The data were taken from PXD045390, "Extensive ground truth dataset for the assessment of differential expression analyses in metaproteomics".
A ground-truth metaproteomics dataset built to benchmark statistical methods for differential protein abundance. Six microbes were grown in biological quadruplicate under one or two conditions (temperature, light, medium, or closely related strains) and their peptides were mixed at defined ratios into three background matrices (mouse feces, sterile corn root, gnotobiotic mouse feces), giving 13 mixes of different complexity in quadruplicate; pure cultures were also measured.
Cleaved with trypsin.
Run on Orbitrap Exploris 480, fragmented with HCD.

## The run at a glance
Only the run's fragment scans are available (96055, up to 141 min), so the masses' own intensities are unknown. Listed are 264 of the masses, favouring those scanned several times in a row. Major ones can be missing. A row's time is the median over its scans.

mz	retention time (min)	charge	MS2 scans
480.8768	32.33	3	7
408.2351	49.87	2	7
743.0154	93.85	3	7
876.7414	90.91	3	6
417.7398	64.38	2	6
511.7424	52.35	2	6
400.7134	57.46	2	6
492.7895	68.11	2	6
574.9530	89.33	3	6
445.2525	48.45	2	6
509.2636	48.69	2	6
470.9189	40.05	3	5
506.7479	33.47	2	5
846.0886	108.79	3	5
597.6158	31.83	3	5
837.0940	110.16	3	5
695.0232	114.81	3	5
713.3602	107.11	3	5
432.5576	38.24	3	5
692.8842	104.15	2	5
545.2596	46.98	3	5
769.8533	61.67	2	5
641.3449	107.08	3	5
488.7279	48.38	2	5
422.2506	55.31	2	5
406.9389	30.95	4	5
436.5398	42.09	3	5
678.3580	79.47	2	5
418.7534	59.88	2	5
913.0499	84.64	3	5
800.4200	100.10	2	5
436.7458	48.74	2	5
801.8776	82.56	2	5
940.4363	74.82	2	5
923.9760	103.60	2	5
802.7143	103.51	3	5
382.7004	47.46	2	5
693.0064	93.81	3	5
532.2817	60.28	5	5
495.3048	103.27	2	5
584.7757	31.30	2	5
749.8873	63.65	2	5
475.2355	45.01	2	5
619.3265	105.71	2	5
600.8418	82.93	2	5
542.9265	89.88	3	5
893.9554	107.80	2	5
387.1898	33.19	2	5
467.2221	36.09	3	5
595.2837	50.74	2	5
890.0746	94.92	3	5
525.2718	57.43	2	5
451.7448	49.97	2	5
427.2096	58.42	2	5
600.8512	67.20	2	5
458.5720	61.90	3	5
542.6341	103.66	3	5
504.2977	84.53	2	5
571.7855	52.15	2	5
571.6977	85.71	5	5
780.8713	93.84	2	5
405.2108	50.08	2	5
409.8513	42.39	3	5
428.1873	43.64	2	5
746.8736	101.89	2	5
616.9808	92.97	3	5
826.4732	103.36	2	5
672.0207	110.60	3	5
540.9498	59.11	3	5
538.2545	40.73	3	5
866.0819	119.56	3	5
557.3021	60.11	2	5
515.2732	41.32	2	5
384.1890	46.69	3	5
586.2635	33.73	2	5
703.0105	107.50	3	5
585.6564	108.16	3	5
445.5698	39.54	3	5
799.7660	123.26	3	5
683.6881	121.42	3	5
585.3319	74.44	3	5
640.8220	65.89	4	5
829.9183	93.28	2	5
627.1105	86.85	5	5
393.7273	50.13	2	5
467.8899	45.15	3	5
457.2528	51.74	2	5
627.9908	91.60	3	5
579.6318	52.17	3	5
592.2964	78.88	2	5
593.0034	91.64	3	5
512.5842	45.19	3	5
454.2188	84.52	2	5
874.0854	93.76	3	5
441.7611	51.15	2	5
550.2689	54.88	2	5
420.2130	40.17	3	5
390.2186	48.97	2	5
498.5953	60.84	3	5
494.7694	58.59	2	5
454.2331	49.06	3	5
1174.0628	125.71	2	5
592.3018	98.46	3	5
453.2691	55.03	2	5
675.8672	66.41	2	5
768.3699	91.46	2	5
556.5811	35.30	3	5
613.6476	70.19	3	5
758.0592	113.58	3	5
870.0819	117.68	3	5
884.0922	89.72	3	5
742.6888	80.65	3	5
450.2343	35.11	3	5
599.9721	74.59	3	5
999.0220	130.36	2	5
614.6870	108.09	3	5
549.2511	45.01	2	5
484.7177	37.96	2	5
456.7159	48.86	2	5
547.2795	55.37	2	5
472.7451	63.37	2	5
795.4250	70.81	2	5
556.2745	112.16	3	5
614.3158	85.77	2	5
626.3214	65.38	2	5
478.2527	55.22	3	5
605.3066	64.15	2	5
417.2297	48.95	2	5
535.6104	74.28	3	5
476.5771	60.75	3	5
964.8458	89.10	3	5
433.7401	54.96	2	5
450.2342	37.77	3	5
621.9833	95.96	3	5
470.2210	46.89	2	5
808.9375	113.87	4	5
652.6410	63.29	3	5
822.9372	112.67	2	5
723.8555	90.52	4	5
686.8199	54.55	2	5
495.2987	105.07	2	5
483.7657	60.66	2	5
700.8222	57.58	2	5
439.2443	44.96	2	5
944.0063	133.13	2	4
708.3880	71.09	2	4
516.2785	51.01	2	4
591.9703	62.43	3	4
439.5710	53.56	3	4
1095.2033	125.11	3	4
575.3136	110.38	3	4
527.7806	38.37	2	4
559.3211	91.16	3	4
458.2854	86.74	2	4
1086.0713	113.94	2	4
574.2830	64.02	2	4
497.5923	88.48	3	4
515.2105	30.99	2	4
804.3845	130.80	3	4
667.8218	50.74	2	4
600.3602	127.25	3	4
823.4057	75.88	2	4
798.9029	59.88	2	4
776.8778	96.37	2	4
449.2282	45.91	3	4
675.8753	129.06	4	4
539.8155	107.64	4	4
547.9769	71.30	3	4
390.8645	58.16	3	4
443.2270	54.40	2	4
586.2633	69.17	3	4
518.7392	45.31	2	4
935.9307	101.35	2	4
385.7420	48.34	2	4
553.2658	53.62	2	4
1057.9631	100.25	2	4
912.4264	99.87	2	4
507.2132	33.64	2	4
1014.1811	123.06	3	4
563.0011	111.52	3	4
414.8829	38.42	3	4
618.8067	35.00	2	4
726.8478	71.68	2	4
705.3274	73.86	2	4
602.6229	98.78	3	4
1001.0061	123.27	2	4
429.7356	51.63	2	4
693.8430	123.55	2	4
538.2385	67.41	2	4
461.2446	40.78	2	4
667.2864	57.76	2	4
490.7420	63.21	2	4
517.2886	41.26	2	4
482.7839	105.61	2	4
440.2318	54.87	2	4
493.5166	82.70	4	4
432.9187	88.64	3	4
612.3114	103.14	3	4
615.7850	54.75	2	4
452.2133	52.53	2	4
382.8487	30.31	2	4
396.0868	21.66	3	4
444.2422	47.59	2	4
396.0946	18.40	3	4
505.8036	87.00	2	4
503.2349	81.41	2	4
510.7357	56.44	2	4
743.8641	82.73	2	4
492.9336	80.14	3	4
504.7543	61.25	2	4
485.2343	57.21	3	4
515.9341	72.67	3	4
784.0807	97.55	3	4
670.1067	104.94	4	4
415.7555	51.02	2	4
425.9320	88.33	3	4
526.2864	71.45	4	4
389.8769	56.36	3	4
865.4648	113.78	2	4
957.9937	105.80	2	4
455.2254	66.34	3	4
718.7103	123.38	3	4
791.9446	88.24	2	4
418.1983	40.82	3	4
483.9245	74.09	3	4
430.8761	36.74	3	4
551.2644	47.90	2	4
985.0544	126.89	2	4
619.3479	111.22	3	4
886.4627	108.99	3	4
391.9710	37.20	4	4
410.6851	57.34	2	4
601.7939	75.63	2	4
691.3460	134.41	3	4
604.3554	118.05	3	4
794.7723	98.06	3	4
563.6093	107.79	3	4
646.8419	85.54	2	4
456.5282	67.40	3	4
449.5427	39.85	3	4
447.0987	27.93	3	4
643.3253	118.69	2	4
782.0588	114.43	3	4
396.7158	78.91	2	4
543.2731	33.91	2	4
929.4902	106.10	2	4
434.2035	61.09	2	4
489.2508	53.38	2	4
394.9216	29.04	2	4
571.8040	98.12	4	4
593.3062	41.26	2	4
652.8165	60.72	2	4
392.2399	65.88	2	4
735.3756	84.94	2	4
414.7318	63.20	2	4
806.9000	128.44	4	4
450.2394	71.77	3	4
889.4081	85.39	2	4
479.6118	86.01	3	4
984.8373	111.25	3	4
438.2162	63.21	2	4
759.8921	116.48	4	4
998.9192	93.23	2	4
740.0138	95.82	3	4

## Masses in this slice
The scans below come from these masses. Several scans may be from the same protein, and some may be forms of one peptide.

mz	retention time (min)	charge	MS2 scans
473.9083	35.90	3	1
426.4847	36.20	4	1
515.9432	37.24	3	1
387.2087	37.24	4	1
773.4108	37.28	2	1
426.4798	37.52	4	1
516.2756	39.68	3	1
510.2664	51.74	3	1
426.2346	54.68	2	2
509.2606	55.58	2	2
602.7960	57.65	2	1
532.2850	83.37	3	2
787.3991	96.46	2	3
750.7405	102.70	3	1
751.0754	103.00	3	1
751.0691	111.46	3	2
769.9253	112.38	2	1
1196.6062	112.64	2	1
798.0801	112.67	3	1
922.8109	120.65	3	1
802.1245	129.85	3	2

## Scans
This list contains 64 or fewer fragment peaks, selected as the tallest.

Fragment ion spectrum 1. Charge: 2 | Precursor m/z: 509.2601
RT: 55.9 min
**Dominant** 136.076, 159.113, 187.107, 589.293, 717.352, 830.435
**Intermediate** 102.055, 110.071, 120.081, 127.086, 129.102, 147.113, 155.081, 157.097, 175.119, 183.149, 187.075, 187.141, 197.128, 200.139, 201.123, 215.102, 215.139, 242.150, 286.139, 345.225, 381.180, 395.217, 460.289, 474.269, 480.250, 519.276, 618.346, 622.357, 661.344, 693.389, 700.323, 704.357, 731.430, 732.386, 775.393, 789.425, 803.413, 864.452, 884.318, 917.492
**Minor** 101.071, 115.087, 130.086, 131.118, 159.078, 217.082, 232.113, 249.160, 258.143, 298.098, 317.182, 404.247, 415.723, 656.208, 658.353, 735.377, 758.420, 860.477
Assigned peaks: [(175.119, "y1 +R"), (345.225, "y3 +VA"), (661.344, "y6 +GMQ"), (732.386, "y7 +A"), (803.413, "y8 +A"), (215.102, "b2 +DV"), (286.139, "b3 +A"), (187.107, "a2"), (258.143, "a3"), (242.150, "internal VAA"), (101.071, "immonium Q")]
Best hit: DVAAGMQVAR
How sure: near certain, 99%
Protein: Succinate-semialdehyde dehydrogenase [NADP+] (gabD4, Q1M7Q0, Rhizobium johnstonii)

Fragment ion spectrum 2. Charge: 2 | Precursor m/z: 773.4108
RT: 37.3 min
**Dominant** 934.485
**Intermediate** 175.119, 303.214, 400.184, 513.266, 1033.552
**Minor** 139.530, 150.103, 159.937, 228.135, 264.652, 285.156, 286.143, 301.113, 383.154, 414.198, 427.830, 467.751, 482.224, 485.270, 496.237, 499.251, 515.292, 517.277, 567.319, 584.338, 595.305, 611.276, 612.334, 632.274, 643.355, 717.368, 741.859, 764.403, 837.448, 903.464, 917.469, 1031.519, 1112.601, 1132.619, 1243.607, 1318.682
Assigned peaks: [(175.119, "y1 +R"), (303.214, "y2 +K"), (515.292, "y4 +PD"), (643.355, "y5 +Q"), (934.485, "y8 +PGH"), (467.751, "y8^2"), (1033.552, "y9 +V"), (517.277, "y9^2"), (1132.619, "y10 +V"), (1318.682, "y12 +GE"), (228.135, "b2 +IN"), (285.156, "b3 +G"), (414.198, "b4 +E"), (513.266, "b5 +V"), (612.334, "b6 +V"), (903.464, "b9 +PGH"), (1031.519, "b10 +Q"), (1243.607, "b12 +PD"), (917.469, "y8-NH3"), (496.237, "b5-NH3"), (595.305, "b6-NH3"), (485.270, "a5"), (584.338, "a6"), (764.403, "precursor-H2O^2"), (301.113, "internal NGE"), (400.184, "internal NGEV"), (632.274, "internal PGHQPD")]
Best hit: INGEVVPGHQPDKR
How sure: near certain, 99%
Protein: Succinate-semialdehyde dehydrogenase [NADP+] (gabD4, Q1M7Q0, Rhizobium johnstonii)

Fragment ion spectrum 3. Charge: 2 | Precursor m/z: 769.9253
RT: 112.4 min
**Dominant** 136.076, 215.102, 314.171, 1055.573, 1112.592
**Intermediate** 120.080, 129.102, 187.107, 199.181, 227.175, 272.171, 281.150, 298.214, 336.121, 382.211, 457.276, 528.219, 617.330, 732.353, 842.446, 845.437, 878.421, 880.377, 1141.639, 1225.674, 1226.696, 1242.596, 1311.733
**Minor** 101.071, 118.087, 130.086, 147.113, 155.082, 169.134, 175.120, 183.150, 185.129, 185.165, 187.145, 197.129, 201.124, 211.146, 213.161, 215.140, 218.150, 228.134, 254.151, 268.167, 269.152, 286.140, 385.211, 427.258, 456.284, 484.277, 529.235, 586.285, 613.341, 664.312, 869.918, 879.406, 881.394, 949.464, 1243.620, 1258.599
Assigned peaks: [(147.113, "y1 +K"), (218.150, "y2 +A"), (617.330, "y6"), (732.353, "y7 +D"), (845.437, "y8 +I"), (1055.573, "y10 +PL"), (1112.592, "y11 +G"), (1225.674, "y12 +L"), (613.341, "y12^2"), (215.102, "b2 +DV"), (314.171, "b3 +V"), (427.258, "b4 +L"), (484.277, "b5 +G"), (129.102, "y1-H2O"), (130.086, "y1-NH3"), (201.124, "y2-NH3"), (187.107, "a2"), (456.284, "a5"), (155.082, "internal GP"), (183.150, "internal PL-CO"), (185.165, "internal VL-CO"), (199.181, "internal LI-CO"), (211.146, "internal PL"), (213.161, "internal VL"), (227.175, "internal LI"), (268.167, "internal LGP")]
Best hit: DVVLGPLIDDNAVAK
How sure: near certain, 99%
Protein: Succinate-semialdehyde dehydrogenase [NADP+] (gabD4, Q1M7Q0, Rhizobium johnstonii)

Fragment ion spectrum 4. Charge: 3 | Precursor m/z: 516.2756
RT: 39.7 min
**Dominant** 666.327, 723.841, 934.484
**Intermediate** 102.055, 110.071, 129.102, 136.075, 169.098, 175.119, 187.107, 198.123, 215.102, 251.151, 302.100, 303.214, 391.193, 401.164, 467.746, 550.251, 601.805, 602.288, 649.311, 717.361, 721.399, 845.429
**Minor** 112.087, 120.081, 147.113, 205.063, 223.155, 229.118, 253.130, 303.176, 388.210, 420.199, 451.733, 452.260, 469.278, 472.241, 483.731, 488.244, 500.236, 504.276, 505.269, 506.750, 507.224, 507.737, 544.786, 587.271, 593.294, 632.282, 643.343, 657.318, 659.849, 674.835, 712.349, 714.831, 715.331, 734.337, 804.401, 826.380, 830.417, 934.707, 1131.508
Against scan 2, the neutral mass is about 1.00 Da heavier. Shared peaks include that scan's y1, y2, y8 and y8^2.
Assigned peaks: [(175.119, "y1 +R"), (303.214, "y2 +K"), (934.484, "y8"), (467.746, "y8^2"), (659.849, "y12^2"), (717.361, "y13^2 +N[Deamidated]"), (229.118, "b2 +IN[Deamidated]"), (302.100, "internal N[Deamidated]GE"), (401.164, "internal N[Deamidated]GEV"), (420.199, "internal PGHQ"), (632.282, "internal PGHQPD"), (102.055, "immonium E"), (110.071, "immonium H"), (112.087, "immonium R-NH3")]
Best hit: IN[Deamidated]GEVVPGHQPDKR
How sure: likely, 70%
Protein: Succinate-semialdehyde dehydrogenase [NADP+] (gabD4, Q1M7Q0, Rhizobium johnstonii), if the peptide is right

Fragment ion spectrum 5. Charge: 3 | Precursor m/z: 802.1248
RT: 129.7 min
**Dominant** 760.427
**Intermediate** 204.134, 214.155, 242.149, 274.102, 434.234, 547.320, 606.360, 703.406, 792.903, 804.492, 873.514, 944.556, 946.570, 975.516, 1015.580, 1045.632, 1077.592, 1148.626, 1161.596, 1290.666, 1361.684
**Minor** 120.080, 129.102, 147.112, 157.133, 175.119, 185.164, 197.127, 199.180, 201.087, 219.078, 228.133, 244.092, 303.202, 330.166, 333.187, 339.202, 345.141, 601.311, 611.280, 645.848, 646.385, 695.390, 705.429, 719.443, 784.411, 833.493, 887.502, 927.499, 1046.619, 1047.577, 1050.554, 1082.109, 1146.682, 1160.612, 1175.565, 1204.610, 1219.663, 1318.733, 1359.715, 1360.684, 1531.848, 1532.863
Assigned peaks: [(175.119, "y1 +R"), (333.187, "y3 +AS"), (434.234, "y4 +T"), (547.320, "y5 +L"), (646.385, "y6 +V"), (703.406, "y7 +G"), (760.427, "y8 +G"), (873.514, "y9 +I"), (944.556, "y10 +A"), (1015.580, "y11 +A"), (1359.715, "y15"), (1082.109, "y23^2"), (242.149, "b3 +AGL"), (339.202, "b4 +P"), (606.360, "b7 +PGL"), (719.443, "b8 +L"), (833.493, "b9 +N"), (946.570, "b10 +I"), (1045.632, "b11 +V"), (1146.682, "b12 +T"), (1318.733, "b14 +GD"), (1531.848, "b17 +AAA"), (214.155, "a3"), (228.133, "internal LN"), (244.092, "internal GDA"), (274.102, "internal TGD"), (345.141, "internal TGDA"), (1532.863, "b17 iso1")]
Best hit: AGLPPGLLNIVTGDAAAIGGVLTASR
How sure: near certain, 99%
Protein: Succinate-semialdehyde dehydrogenase [NADP+] (gabD4, Q1M7Q0, Rhizobium johnstonii)

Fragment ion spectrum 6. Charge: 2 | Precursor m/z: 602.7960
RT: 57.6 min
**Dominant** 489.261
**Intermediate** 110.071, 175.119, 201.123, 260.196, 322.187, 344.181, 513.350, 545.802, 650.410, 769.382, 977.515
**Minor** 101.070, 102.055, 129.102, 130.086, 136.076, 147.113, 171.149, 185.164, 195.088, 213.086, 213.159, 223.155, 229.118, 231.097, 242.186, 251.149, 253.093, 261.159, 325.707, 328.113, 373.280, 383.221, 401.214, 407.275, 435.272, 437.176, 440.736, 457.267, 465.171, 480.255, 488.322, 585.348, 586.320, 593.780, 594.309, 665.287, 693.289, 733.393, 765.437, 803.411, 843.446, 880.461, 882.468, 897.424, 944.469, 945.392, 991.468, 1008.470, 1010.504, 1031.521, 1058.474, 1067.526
Assigned peaks: [(147.113, "y1 +K"), (260.196, "y2 +L"), (897.424, "y7"), (1010.504, "y8 +L"), (1067.526, "y9 +G"), (195.088, "b2 +HG"), (945.392, "b8"), (1058.474, "b9 +L"), (129.102, "y1-H2O"), (130.086, "y1-NH3"), (242.186, "y2-H2O"), (102.055, "immonium E"), (110.071, "immonium H"), (136.076, "immonium Y")]
Best hit: HGLDEYTELK
How sure: toss-up, 60%
Other candidates: HGLDEYTEIK - long shot, 30%
Protein: Succinate-semialdehyde dehydrogenase [NADP+] (gabD4, Q1M7Q0, Rhizobium johnstonii)

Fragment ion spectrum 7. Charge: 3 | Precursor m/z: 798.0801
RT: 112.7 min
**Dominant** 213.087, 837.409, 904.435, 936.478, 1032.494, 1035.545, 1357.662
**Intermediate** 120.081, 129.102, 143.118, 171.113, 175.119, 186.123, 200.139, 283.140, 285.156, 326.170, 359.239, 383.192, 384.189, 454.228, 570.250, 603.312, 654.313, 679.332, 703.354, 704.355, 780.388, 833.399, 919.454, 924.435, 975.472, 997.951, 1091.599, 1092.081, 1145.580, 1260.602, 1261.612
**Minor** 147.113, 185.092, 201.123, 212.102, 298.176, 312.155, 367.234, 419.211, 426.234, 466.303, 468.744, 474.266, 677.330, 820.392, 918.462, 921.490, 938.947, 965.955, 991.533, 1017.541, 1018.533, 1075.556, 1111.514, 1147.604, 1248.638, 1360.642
Assigned peaks: [(175.119, "y1 +R"), (359.239, "y3 +AI"), (474.266, "y4 +D"), (603.312, "y5 +E"), (704.355, "y6 +T"), (833.399, "y7 +E"), (904.435, "y8 +A"), (975.472, "y9 +A"), (1032.494, "y10 +G"), (1145.580, "y11 +L"), (1260.602, "y12 +D"), (1357.662, "y13 +P"), (679.332, "y13^2"), (212.102, "b2 +NP"), (283.140, "b3 +A"), (384.189, "b4 +T"), (570.250, "b6 +GE"), (780.388, "b8 +PL"), (837.409, "b9 +G"), (936.478, "b10 +V"), (1035.545, "b11 +V"), (918.462, "b10-H2O"), (919.454, "b10-NH3"), (1017.541, "b11-H2O"), (143.118, "internal LG-CO"), (171.113, "internal LG"), (185.092, "internal PD-CO"), (213.087, "internal PD"), (312.155, "internal VPD"), (326.170, "internal PDL"), (367.234, "internal PLGV"), (383.192, "internal PDLG"), (454.228, "internal PDLGA"), (466.303, "internal PLGVV"), (1261.612, "y12 iso1")]
Best hit: NPATGEPLGVVPDLGAAETEDAIR
How sure: very likely, 90%
Protein: Succinate-semialdehyde dehydrogenase [NADP+] (gabD4, Q1M7Q0, Rhizobium johnstonii)

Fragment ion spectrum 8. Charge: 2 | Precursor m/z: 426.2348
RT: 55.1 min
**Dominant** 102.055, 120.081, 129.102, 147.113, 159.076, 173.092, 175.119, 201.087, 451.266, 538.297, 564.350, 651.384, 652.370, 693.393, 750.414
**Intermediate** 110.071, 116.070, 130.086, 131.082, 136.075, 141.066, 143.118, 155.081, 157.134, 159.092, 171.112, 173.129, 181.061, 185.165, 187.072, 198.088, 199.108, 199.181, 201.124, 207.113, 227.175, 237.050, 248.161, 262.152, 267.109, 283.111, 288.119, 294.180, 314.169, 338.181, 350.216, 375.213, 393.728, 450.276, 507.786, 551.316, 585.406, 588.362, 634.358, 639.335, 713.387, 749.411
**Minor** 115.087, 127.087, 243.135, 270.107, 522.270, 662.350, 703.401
Assigned peaks: [(175.119, "y1 +R"), (338.181, "y2 +Y"), (451.266, "y3 +L"), (564.350, "y4 +L"), (693.393, "y5 +E"), (750.414, "y6 +G"), (159.076, "b2 +TG"), (288.119, "b3 +E"), (141.066, "b2-H2O"), (270.107, "b3-H2O"), (131.082, "a2"), (102.055, "immonium E"), (136.075, "immonium Y")]
Best hit: TGELLYR
How sure: near certain, 99%
Protein: Succinate-semialdehyde dehydrogenase [NADP+] (gabD4, Q1M7Q0, Rhizobium johnstonii)

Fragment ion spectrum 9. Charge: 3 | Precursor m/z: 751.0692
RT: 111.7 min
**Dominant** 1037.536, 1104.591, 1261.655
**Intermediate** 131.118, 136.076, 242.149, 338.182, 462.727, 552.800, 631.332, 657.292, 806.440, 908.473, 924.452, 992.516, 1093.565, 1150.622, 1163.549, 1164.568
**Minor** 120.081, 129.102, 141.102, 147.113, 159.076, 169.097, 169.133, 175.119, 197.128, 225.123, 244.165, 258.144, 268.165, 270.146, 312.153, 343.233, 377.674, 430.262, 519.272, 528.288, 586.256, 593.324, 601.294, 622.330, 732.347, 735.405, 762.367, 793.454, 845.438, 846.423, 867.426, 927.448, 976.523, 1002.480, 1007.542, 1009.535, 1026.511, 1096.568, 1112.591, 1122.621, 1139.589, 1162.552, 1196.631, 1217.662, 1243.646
Assigned peaks: [(147.113, "y1 +K"), (732.347, "y7"), (845.438, "y8 +I"), (528.288, "y10^2 +PL"), (1112.591, "y11 +G"), (927.448, "b9"), (1026.511, "b10 +V"), (1139.589, "b11 +L"), (1196.631, "b12 +G"), (129.102, "a2")]
Best hit: VGN[Deamidated]GLDRDVVLGPLIDDNAVAK
How sure: toss-up, 40%
Protein: Succinate-semialdehyde dehydrogenase [NADP+] (gabD4, Q1M7Q0, Rhizobium johnstonii), if the peptide is right

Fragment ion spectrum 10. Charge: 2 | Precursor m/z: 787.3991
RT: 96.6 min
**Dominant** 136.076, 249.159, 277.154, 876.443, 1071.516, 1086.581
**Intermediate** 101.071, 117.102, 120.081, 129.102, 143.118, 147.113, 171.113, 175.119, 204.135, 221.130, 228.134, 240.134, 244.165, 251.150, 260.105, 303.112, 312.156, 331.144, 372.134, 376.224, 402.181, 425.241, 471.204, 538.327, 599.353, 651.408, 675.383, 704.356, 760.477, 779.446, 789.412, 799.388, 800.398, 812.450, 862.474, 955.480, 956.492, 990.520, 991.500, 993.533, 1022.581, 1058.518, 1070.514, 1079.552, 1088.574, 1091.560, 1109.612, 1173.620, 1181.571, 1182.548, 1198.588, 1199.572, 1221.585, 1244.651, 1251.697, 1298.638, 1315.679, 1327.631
Assigned peaks: [(147.113, "y1 +K"), (799.388, "y7"), (955.480, "y9 +GV"), (1070.514, "y10 +D"), (1198.588, "y11 +Q"), (277.154, "b2 +LY"), (376.224, "b3 +V"), (129.102, "y1-H2O"), (1181.571, "y11-NH3"), (249.159, "a2"), (101.071, "immonium Q"), (120.081, "immonium F"), (136.076, "immonium Y"), (800.398, "y7 iso1")]
Best hit: LYVQDGVYEAFAAK
How sure: very likely, 90%
Protein: Succinate-semialdehyde dehydrogenase [NADP+] (gabD4, Q1M7Q0, Rhizobium johnstonii)

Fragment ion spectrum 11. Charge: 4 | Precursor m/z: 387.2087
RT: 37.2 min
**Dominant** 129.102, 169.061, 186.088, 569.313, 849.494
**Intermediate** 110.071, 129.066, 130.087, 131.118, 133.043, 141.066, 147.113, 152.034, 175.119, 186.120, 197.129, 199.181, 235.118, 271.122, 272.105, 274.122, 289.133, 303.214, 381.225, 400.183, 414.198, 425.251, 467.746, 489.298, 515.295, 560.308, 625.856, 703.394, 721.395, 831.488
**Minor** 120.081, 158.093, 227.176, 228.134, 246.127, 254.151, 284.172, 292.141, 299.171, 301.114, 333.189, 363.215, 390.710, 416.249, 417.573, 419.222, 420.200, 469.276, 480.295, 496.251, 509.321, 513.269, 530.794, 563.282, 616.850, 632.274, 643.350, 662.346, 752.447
The same neutral mass as scan 2, in a different charge state and at about the same time. Recurring here: scan 2's b2, b4, b5, y1, y2, y4, y5 and y8^2.
Assigned peaks: [(175.119, "y1 +R"), (303.214, "y2 +K"), (515.295, "y4 +PD"), (643.350, "y5 +Q"), (390.710, "y6^2 +H"), (419.222, "y7^2 +G"), (467.746, "y8^2 +P"), (228.134, "b2 +IN"), (414.198, "b4 +GE"), (513.269, "b5 +V"), (158.093, "y1-NH3"), (110.071, "immonium H")]
Best hit: INGEVVPGHQPDKR
How sure: very likely, 90%
Protein: Succinate-semialdehyde dehydrogenase [NADP+] (gabD4, Q1M7Q0, Rhizobium johnstonii)
Apparently also in the isolation window: GQILC[Carbamidomethyl]KPGSVKPHK, 4+, precursor 387.97. Ions: y1 147.113, b2 186.088, y2 284.172, b3 299.171, y3 381.225, y4 509.321, y8 849.494

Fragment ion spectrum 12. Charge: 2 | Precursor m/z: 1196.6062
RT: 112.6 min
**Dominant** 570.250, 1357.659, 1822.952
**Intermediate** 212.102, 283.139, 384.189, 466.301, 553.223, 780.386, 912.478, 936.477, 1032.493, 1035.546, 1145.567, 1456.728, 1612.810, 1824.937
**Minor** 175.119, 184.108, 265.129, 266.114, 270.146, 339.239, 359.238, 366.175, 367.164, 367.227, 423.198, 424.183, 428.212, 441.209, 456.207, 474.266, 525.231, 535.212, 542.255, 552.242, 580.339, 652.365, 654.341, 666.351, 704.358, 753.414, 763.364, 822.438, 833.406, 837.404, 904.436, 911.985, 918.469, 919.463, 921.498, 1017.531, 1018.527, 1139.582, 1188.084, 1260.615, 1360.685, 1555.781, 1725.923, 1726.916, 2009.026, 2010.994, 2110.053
The same neutral mass as scan 7, in a different charge state and at about the same time. The peaks in common include that scan's y4, y6, y7, y8, y10, y11, y12 and y13.
Assigned peaks: [(175.119, "y1 +R"), (359.238, "y3 +AI"), (474.266, "y4 +D"), (704.358, "y6 +TE"), (833.406, "y7 +E"), (904.436, "y8 +A"), (1032.493, "y10 +GA"), (1145.567, "y11 +L"), (1260.615, "y12 +D"), (1357.659, "y13 +P"), (1456.728, "y14 +V"), (1555.781, "y15 +V"), (1612.810, "y16 +G"), (1725.923, "y17 +L"), (1822.952, "y18 +P"), (911.985, "y18^2"), (2009.026, "y20 +GE"), (2110.053, "y21 +T"), (1139.582, "y23^2 +PA"), (212.102, "b2 +NP"), (283.139, "b3 +A"), (384.189, "b4 +T"), (441.209, "b5 +G"), (570.250, "b6 +E"), (780.386, "b8 +PL"), (837.404, "b9 +G"), (936.477, "b10 +V"), (1035.546, "b11 +V"), (265.129, "b3-H2O"), (266.114, "b3-NH3"), (366.175, "b4-H2O"), (367.164, "b4-NH3"), (423.198, "b5-H2O"), (424.183, "b5-NH3"), (552.242, "b6-H2O"), (553.223, "b6-NH3"), (763.364, "b8-NH3"), (918.469, "b10-H2O"), (919.463, "b10-NH3"), (1017.531, "b11-H2O"), (1018.527, "b11-NH3"), (184.108, "a2"), (542.255, "a6"), (1188.084, "precursor-NH3^2"), (270.146, "internal PAT"), (456.207, "internal PATGE"), (466.301, "internal PLGVV"), (1726.916, "y17 iso1")]
Best hit: NPATGEPLGVVPDLGAAETEDAIR
How sure: near certain, 99%
Protein: Succinate-semialdehyde dehydrogenase [NADP+] (gabD4, Q1M7Q0, Rhizobium johnstonii)

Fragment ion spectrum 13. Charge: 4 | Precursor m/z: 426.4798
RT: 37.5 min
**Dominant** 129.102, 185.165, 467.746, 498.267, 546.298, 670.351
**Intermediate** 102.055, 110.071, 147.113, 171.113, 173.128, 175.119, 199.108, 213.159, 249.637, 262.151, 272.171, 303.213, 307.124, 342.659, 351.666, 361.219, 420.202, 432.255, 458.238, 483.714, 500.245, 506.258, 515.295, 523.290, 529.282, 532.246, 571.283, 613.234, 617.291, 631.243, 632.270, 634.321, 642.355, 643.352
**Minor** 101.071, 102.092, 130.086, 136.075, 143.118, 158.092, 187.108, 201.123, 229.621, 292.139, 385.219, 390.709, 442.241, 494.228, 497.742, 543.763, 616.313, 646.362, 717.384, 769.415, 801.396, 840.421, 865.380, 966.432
Relative to scan 2, the neutral mass is about 157.08 Da heavier. The peaks in common include scan 2's y1, y2, y4, y5 and y8^2. Moved by the same mass: that scan's b2 to 385.219 (b3 here), b3 to 442.241 (b4 here), b4 to 571.283 (b5 here), b5 to 670.351 (b6 here), b6 to 769.415 (b7 here).
Assigned peaks: [(175.119, "y1 +R"), (303.213, "y2 +K"), (515.295, "y4 +PD"), (643.352, "y5 +Q"), (390.709, "y6^2 +H"), (467.746, "y8^2 +PG"), (385.219, "b3 +RIN[Deamidated]"), (442.241, "b4 +G"), (571.283, "b5 +E"), (670.351, "b6 +V"), (769.415, "b7 +V"), (158.092, "y1-NH3"), (498.267, "y4-NH3"), (249.637, "y4-NH3^2"), (642.355, "a6"), (292.139, "internal PGH"), (420.202, "internal PGHQ"), (101.071, "immonium Q"), (102.055, "immonium E"), (110.071, "immonium H")]
Best hit: RIN[Deamidated]GEVVPGHQPDKR
How sure: very likely, 90%
Protein: Succinate-semialdehyde dehydrogenase [NADP+] (gabD4, Q1M7Q0, Rhizobium johnstonii)

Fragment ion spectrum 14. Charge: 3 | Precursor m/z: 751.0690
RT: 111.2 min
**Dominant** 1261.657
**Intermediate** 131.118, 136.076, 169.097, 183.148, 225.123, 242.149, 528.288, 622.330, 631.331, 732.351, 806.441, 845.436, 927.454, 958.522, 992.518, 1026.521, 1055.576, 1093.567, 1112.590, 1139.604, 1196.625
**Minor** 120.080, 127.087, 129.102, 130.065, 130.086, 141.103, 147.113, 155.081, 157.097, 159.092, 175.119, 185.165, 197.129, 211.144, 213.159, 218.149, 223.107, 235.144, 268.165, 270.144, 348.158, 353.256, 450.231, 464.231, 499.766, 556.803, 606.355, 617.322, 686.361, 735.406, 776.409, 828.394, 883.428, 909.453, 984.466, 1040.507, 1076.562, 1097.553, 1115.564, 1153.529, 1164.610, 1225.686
Compared with scan 3, this peptide measures about 712.35 Da heavier. Shared peaks include that scan's y1, y2, y6, y7, y8, y10, y11 and y12. Shifted by that mass: scan 3's b2 to 927.454 (b9 here), b3 to 1026.521 (b10 here), b4 to 1139.604 (b11 here), b5 to 1196.625 (b12 here).
Assigned peaks: [(147.113, "y1 +K"), (218.149, "y2 +A"), (617.322, "y6"), (732.351, "y7 +D"), (845.436, "y8 +I"), (958.522, "y9 +L"), (1055.576, "y10 +P"), (528.288, "y10^2"), (1112.590, "y11 +G"), (556.803, "y11^2"), (1225.686, "y12 +L"), (1076.562, "y21^2"), (157.097, "b2 +VG"), (828.394, "b8"), (927.454, "b9 +V"), (464.231, "b9^2"), (1026.521, "b10 +V"), (1139.604, "b11 +L"), (1196.625, "b12 +G"), (130.086, "y1-NH3"), (909.453, "b9-H2O"), (129.102, "a2"), (242.149, "internal AVA"), (268.165, "internal LGP")]
Best hit: VGN[Deamidated]GLDRDVVLGPLIDDNAVAK
How sure: very likely, 90%
Protein: Succinate-semialdehyde dehydrogenase [NADP+] (gabD4, Q1M7Q0, Rhizobium johnstonii)

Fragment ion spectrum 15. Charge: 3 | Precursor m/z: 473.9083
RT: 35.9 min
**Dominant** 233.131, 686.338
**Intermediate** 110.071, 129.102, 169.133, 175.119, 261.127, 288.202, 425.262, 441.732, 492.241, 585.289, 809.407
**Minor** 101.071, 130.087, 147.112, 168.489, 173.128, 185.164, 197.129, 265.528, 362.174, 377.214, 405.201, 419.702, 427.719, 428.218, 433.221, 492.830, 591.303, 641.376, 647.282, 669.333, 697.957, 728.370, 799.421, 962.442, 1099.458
Assigned peaks: no assignments
Best hit: no peptide assigned

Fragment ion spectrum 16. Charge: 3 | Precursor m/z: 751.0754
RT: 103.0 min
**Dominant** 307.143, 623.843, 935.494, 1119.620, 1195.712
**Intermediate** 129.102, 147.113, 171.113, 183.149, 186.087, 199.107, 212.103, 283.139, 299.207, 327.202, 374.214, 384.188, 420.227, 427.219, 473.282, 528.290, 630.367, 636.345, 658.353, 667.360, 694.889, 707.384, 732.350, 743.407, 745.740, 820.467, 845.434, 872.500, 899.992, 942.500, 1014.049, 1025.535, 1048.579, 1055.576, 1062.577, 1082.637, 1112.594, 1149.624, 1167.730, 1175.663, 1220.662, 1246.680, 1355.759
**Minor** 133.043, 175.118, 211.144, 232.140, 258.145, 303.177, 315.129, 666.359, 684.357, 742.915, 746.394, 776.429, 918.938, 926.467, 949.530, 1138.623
Assigned peaks: [(147.113, "y1 +K"), (732.350, "y7"), (845.434, "y8 +I"), (1055.576, "y10 +PL"), (528.290, "y10^2"), (1112.594, "y11 +G"), (926.467, "b9"), (1025.535, "b10 +V"), (1138.623, "b11 +L"), (299.207, "y3-H2O"), (129.102, "a2")]
Best hit: VGNGLDRDVVLGPLIDDNAVAK via the M+1 peak
How sure: very likely, 90%
Protein: Succinate-semialdehyde dehydrogenase [NADP+] (gabD4, Q1M7Q0, Rhizobium johnstonii)

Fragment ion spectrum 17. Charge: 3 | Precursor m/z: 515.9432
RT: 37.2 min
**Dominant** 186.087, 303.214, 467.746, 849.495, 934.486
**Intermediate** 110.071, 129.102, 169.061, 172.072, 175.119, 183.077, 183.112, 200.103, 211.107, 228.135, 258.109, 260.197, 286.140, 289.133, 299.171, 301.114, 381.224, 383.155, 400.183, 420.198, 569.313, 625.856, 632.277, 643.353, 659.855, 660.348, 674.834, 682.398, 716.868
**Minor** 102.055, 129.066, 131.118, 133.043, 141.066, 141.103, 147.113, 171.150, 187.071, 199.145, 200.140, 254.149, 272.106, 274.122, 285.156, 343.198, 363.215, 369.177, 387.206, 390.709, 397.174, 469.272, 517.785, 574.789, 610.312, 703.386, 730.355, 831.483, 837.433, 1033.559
Same neutral mass as scan 2, in a different charge state and at about the same time. The peaks in common include that scan's b2, b3, y1, y2, y5, y8, y8^2 and y9.
Assigned peaks: [(175.119, "y1 +R"), (303.214, "y2 +K"), (643.353, "y5 +QPD"), (390.709, "y6^2 +H"), (837.433, "y7 +G"), (934.486, "y8 +P"), (467.746, "y8^2"), (1033.559, "y9 +V"), (716.868, "y13^2"), (228.135, "b2 +IN"), (285.156, "b3 +G"), (211.107, "b2-NH3"), (397.174, "b4-NH3"), (200.140, "a2"), (254.149, "internal VPG"), (286.140, "internal GEV"), (301.114, "internal NGE"), (400.183, "internal NGEV"), (420.198, "internal PGHQ"), (632.277, "internal PGHQPD"), (102.055, "immonium E"), (110.071, "immonium H")]
Best hit: INGEVVPGHQPDKR
How sure: near certain, 99%
Protein: Succinate-semialdehyde dehydrogenase [NADP+] (gabD4, Q1M7Q0, Rhizobium johnstonii)

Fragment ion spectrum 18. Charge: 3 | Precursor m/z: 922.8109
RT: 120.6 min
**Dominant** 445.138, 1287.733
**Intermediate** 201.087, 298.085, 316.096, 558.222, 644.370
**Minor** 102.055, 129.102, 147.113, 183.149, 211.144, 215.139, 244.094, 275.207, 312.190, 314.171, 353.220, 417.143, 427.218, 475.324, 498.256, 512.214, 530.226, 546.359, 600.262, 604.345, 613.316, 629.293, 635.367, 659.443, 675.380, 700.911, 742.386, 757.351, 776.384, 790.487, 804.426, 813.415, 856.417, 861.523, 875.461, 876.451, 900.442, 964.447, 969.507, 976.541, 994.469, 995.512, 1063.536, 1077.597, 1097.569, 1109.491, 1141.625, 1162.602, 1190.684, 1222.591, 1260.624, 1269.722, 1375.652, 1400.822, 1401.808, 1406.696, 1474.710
Assigned peaks: [(147.113, "y1 +K"), (604.345, "y6"), (675.380, "y7 +A"), (804.426, "y8 +E"), (875.461, "y9 +A"), (1063.536, "y11 +ST"), (1162.602, "y12 +V"), (613.316, "b6"), (776.384, "b7 +Y"), (964.447, "b9 +GM"), (129.102, "y1-H2O"), (1474.710, "b15-NH3"), (102.055, "immonium E")]
Best hit: VAEALEYGMVGVNTGLVSTAEAPFGGVK
How sure: very likely, 90%
Protein: Succinate-semialdehyde dehydrogenase [NADP+] (gabD4, Q1M7Q0, Rhizobium johnstonii)

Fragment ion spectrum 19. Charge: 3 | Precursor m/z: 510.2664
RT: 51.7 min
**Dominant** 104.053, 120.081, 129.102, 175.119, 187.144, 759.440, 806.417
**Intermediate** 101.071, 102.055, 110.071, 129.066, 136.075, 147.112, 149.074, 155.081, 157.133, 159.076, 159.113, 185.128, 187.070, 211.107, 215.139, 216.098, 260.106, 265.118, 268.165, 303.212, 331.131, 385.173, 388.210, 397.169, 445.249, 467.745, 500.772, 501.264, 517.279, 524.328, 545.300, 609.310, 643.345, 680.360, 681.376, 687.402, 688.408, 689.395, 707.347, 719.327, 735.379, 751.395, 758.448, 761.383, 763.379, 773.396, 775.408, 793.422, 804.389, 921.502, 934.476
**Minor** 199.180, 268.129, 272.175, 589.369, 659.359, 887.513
Relative to scan 11, this peptide measures about 17.03 Da lighter. Shared peaks include that scan's y1, y2, y5 and y8^2. Moved by the same mass: scan 11's b2 to 211.107, b4 to 397.169.
Assigned peaks: [(175.119, "y1 +R"), (303.212, "y2 +K"), (643.345, "y5 +QPD"), (934.476, "y8 +PGH"), (467.745, "y8^2"), (517.279, "y9^2 +V"), (211.107, "b2 +IN[Ammonia-loss]"), (268.129, "b3 +G"), (397.169, "b4 +E"), (763.379, "y6-NH3"), (101.071, "immonium Q"), (102.055, "immonium E"), (110.071, "immonium H")]
Best hit: IN[Ammonia-loss]GEVVPGHQPDKR
How sure: likely, 70%
Protein: Succinate-semialdehyde dehydrogenase [NADP+] (gabD4, Q1M7Q0, Rhizobium johnstonii), if the peptide is right

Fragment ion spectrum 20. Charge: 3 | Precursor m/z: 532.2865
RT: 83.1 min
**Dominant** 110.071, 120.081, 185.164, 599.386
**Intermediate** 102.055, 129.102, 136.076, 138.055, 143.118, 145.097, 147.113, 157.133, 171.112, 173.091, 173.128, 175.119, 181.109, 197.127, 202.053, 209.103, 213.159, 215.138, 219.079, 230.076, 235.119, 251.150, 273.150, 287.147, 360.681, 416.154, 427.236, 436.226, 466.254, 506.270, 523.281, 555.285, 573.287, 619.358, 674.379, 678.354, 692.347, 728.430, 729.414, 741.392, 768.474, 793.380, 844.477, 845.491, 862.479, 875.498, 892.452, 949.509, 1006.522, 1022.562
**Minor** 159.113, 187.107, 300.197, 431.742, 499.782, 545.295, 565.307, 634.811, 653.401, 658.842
Assigned peaks: [(175.119, "y1 +R"), (599.386, "y5"), (300.197, "y5^2"), (728.430, "y6 +E"), (875.498, "y7 +F"), (1022.562, "y8 +F"), (209.103, "b2 +HA"), (436.226, "b5 +LGG"), (573.287, "b6 +H"), (287.147, "b6^2"), (360.681, "b7^2 +F"), (181.109, "a2"), (545.295, "a6"), (102.055, "immonium E"), (110.071, "immonium H"), (120.081, "immonium F")]
Best hit: HALGGHFFEPTILR
How sure: near certain, 99%
Protein: Succinate-semialdehyde dehydrogenase [NADP+] (gabD4, Q1M7Q0, Rhizobium johnstonii)

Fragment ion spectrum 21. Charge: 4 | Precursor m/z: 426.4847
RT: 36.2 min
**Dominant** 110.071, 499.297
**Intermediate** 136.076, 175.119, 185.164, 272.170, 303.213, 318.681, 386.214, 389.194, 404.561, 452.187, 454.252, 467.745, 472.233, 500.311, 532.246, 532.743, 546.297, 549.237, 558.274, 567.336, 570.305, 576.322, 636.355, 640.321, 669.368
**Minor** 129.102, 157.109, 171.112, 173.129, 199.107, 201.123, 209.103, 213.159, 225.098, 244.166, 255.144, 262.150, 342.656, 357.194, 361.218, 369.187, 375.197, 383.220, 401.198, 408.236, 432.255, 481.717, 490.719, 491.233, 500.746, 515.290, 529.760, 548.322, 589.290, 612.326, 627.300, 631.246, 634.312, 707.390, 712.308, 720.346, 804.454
Assigned peaks: [(175.119, "y1 +R"), (303.213, "y2 +K"), (515.290, "y4 +PD"), (467.745, "y8^2"), (669.368, "b6"), (157.109, "y1-H2O"), (110.071, "immonium H")]
Best hit: RINGEVVPGHQPDKR via the M+1 peak
How sure: likely, 70%
Protein: Succinate-semialdehyde dehydrogenase [NADP+] (gabD4, Q1M7Q0, Rhizobium johnstonii), if the peptide is right

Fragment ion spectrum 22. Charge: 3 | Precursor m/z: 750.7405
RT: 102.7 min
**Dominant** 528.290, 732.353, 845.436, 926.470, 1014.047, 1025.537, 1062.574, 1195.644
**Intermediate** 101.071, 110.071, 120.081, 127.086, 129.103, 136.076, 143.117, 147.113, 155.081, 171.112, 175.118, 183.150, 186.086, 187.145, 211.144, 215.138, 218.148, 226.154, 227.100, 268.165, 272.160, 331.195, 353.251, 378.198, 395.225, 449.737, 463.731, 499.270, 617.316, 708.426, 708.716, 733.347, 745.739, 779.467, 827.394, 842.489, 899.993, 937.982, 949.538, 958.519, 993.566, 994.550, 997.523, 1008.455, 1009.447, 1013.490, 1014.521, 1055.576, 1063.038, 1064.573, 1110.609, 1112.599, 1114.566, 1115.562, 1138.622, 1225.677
Compared with scan 14, this peptide measures about 0.99 Da lighter. The peaks in common include scan 14's y2, y7, y8, y9, y10, y10^2, y11 and y12. Shifted by that mass: scan 14's b8 to 827.394, b9 to 926.470, b10 to 1025.537, b11 to 1138.622, b12 to 1195.644.
Assigned peaks: [(147.113, "y1 +K"), (218.148, "y2 +A"), (732.353, "y7"), (845.436, "y8 +I"), (958.519, "y9 +L"), (1055.576, "y10 +P"), (528.290, "y10^2"), (1112.599, "y11 +G"), (1225.677, "y12 +L"), (827.394, "b8"), (926.470, "b9 +V"), (1025.537, "b10 +V"), (1138.622, "b11 +L"), (1195.644, "b12 +G"), (129.103, "a2"), (127.086, "internal GP-CO"), (143.117, "internal GL-CO"), (155.081, "internal GP"), (171.112, "internal GL"), (183.150, "internal PL-CO"), (186.086, "internal NA"), (211.144, "internal PL"), (268.165, "internal LGP")]
Best hit: VGNGLDRDVVLGPLIDDNAVAK
How sure: near certain, 99%
Protein: Succinate-semialdehyde dehydrogenase [NADP+] (gabD4, Q1M7Q0, Rhizobium johnstonii)

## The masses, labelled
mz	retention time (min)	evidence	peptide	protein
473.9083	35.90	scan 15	not assigned	-
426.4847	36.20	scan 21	RINGEVVPGHQPDKR via the M+1 peak (uncertain)	gabD4, if the peptide is right
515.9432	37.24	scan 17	INGEVVPGHQPDKR	gabD4
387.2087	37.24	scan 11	INGEVVPGHQPDKR	gabD4
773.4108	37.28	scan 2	INGEVVPGHQPDKR	gabD4
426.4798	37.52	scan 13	RIN[Deamidated]GEVVPGHQPDKR	gabD4
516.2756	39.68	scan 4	IN[Deamidated]GEVVPGHQPDKR (uncertain)	gabD4, if the peptide is right
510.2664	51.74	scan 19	IN[Ammonia-loss]GEVVPGHQPDKR (uncertain)	gabD4, if the peptide is right
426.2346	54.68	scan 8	TGELLYR	gabD4
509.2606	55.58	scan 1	DVAAGMQVAR	gabD4
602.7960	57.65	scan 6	HGLDEYTELK (I or L uncertain)	gabD4
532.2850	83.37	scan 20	HALGGHFFEPTILR	gabD4
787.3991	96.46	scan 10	LYVQDGVYEAFAAK	gabD4
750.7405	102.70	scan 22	VGNGLDRDVVLGPLIDDNAVAK	gabD4
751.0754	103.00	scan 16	VGNGLDRDVVLGPLIDDNAVAK via the M+1 peak	gabD4
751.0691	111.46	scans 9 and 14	VGN[Deamidated]GLDRDVVLGPLIDDNAVAK	gabD4
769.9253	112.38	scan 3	DVVLGPLIDDNAVAK	gabD4
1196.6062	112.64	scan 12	NPATGEPLGVVPDLGAAETEDAIR	gabD4
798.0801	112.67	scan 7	NPATGEPLGVVPDLGAAETEDAIR	gabD4
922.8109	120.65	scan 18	VAEALEYGMVGVNTGLVSTAEAPFGGVK	gabD4
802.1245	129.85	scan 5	AGLPPGLLNIVTGDAAAIGGVLTASR	gabD4

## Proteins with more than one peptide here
- Scans 1, 2, 3, 5, 6, 7, 8, 10, 11, 12, 13, 14, 16, 17, 18, 20 and 22: 12 peptides of Succinate-semialdehyde dehydrogenase [NADP+] (gabD4, Q1M7Q0, Rhizobium johnstonii). These scans cover residues 32-55, 125-139, 199-224, 237-243, 295-308, 318-339, 361-384, 429-456 and 467-476 of its 484 residues. Scans 4, 9, 19 and 21 may belong here too.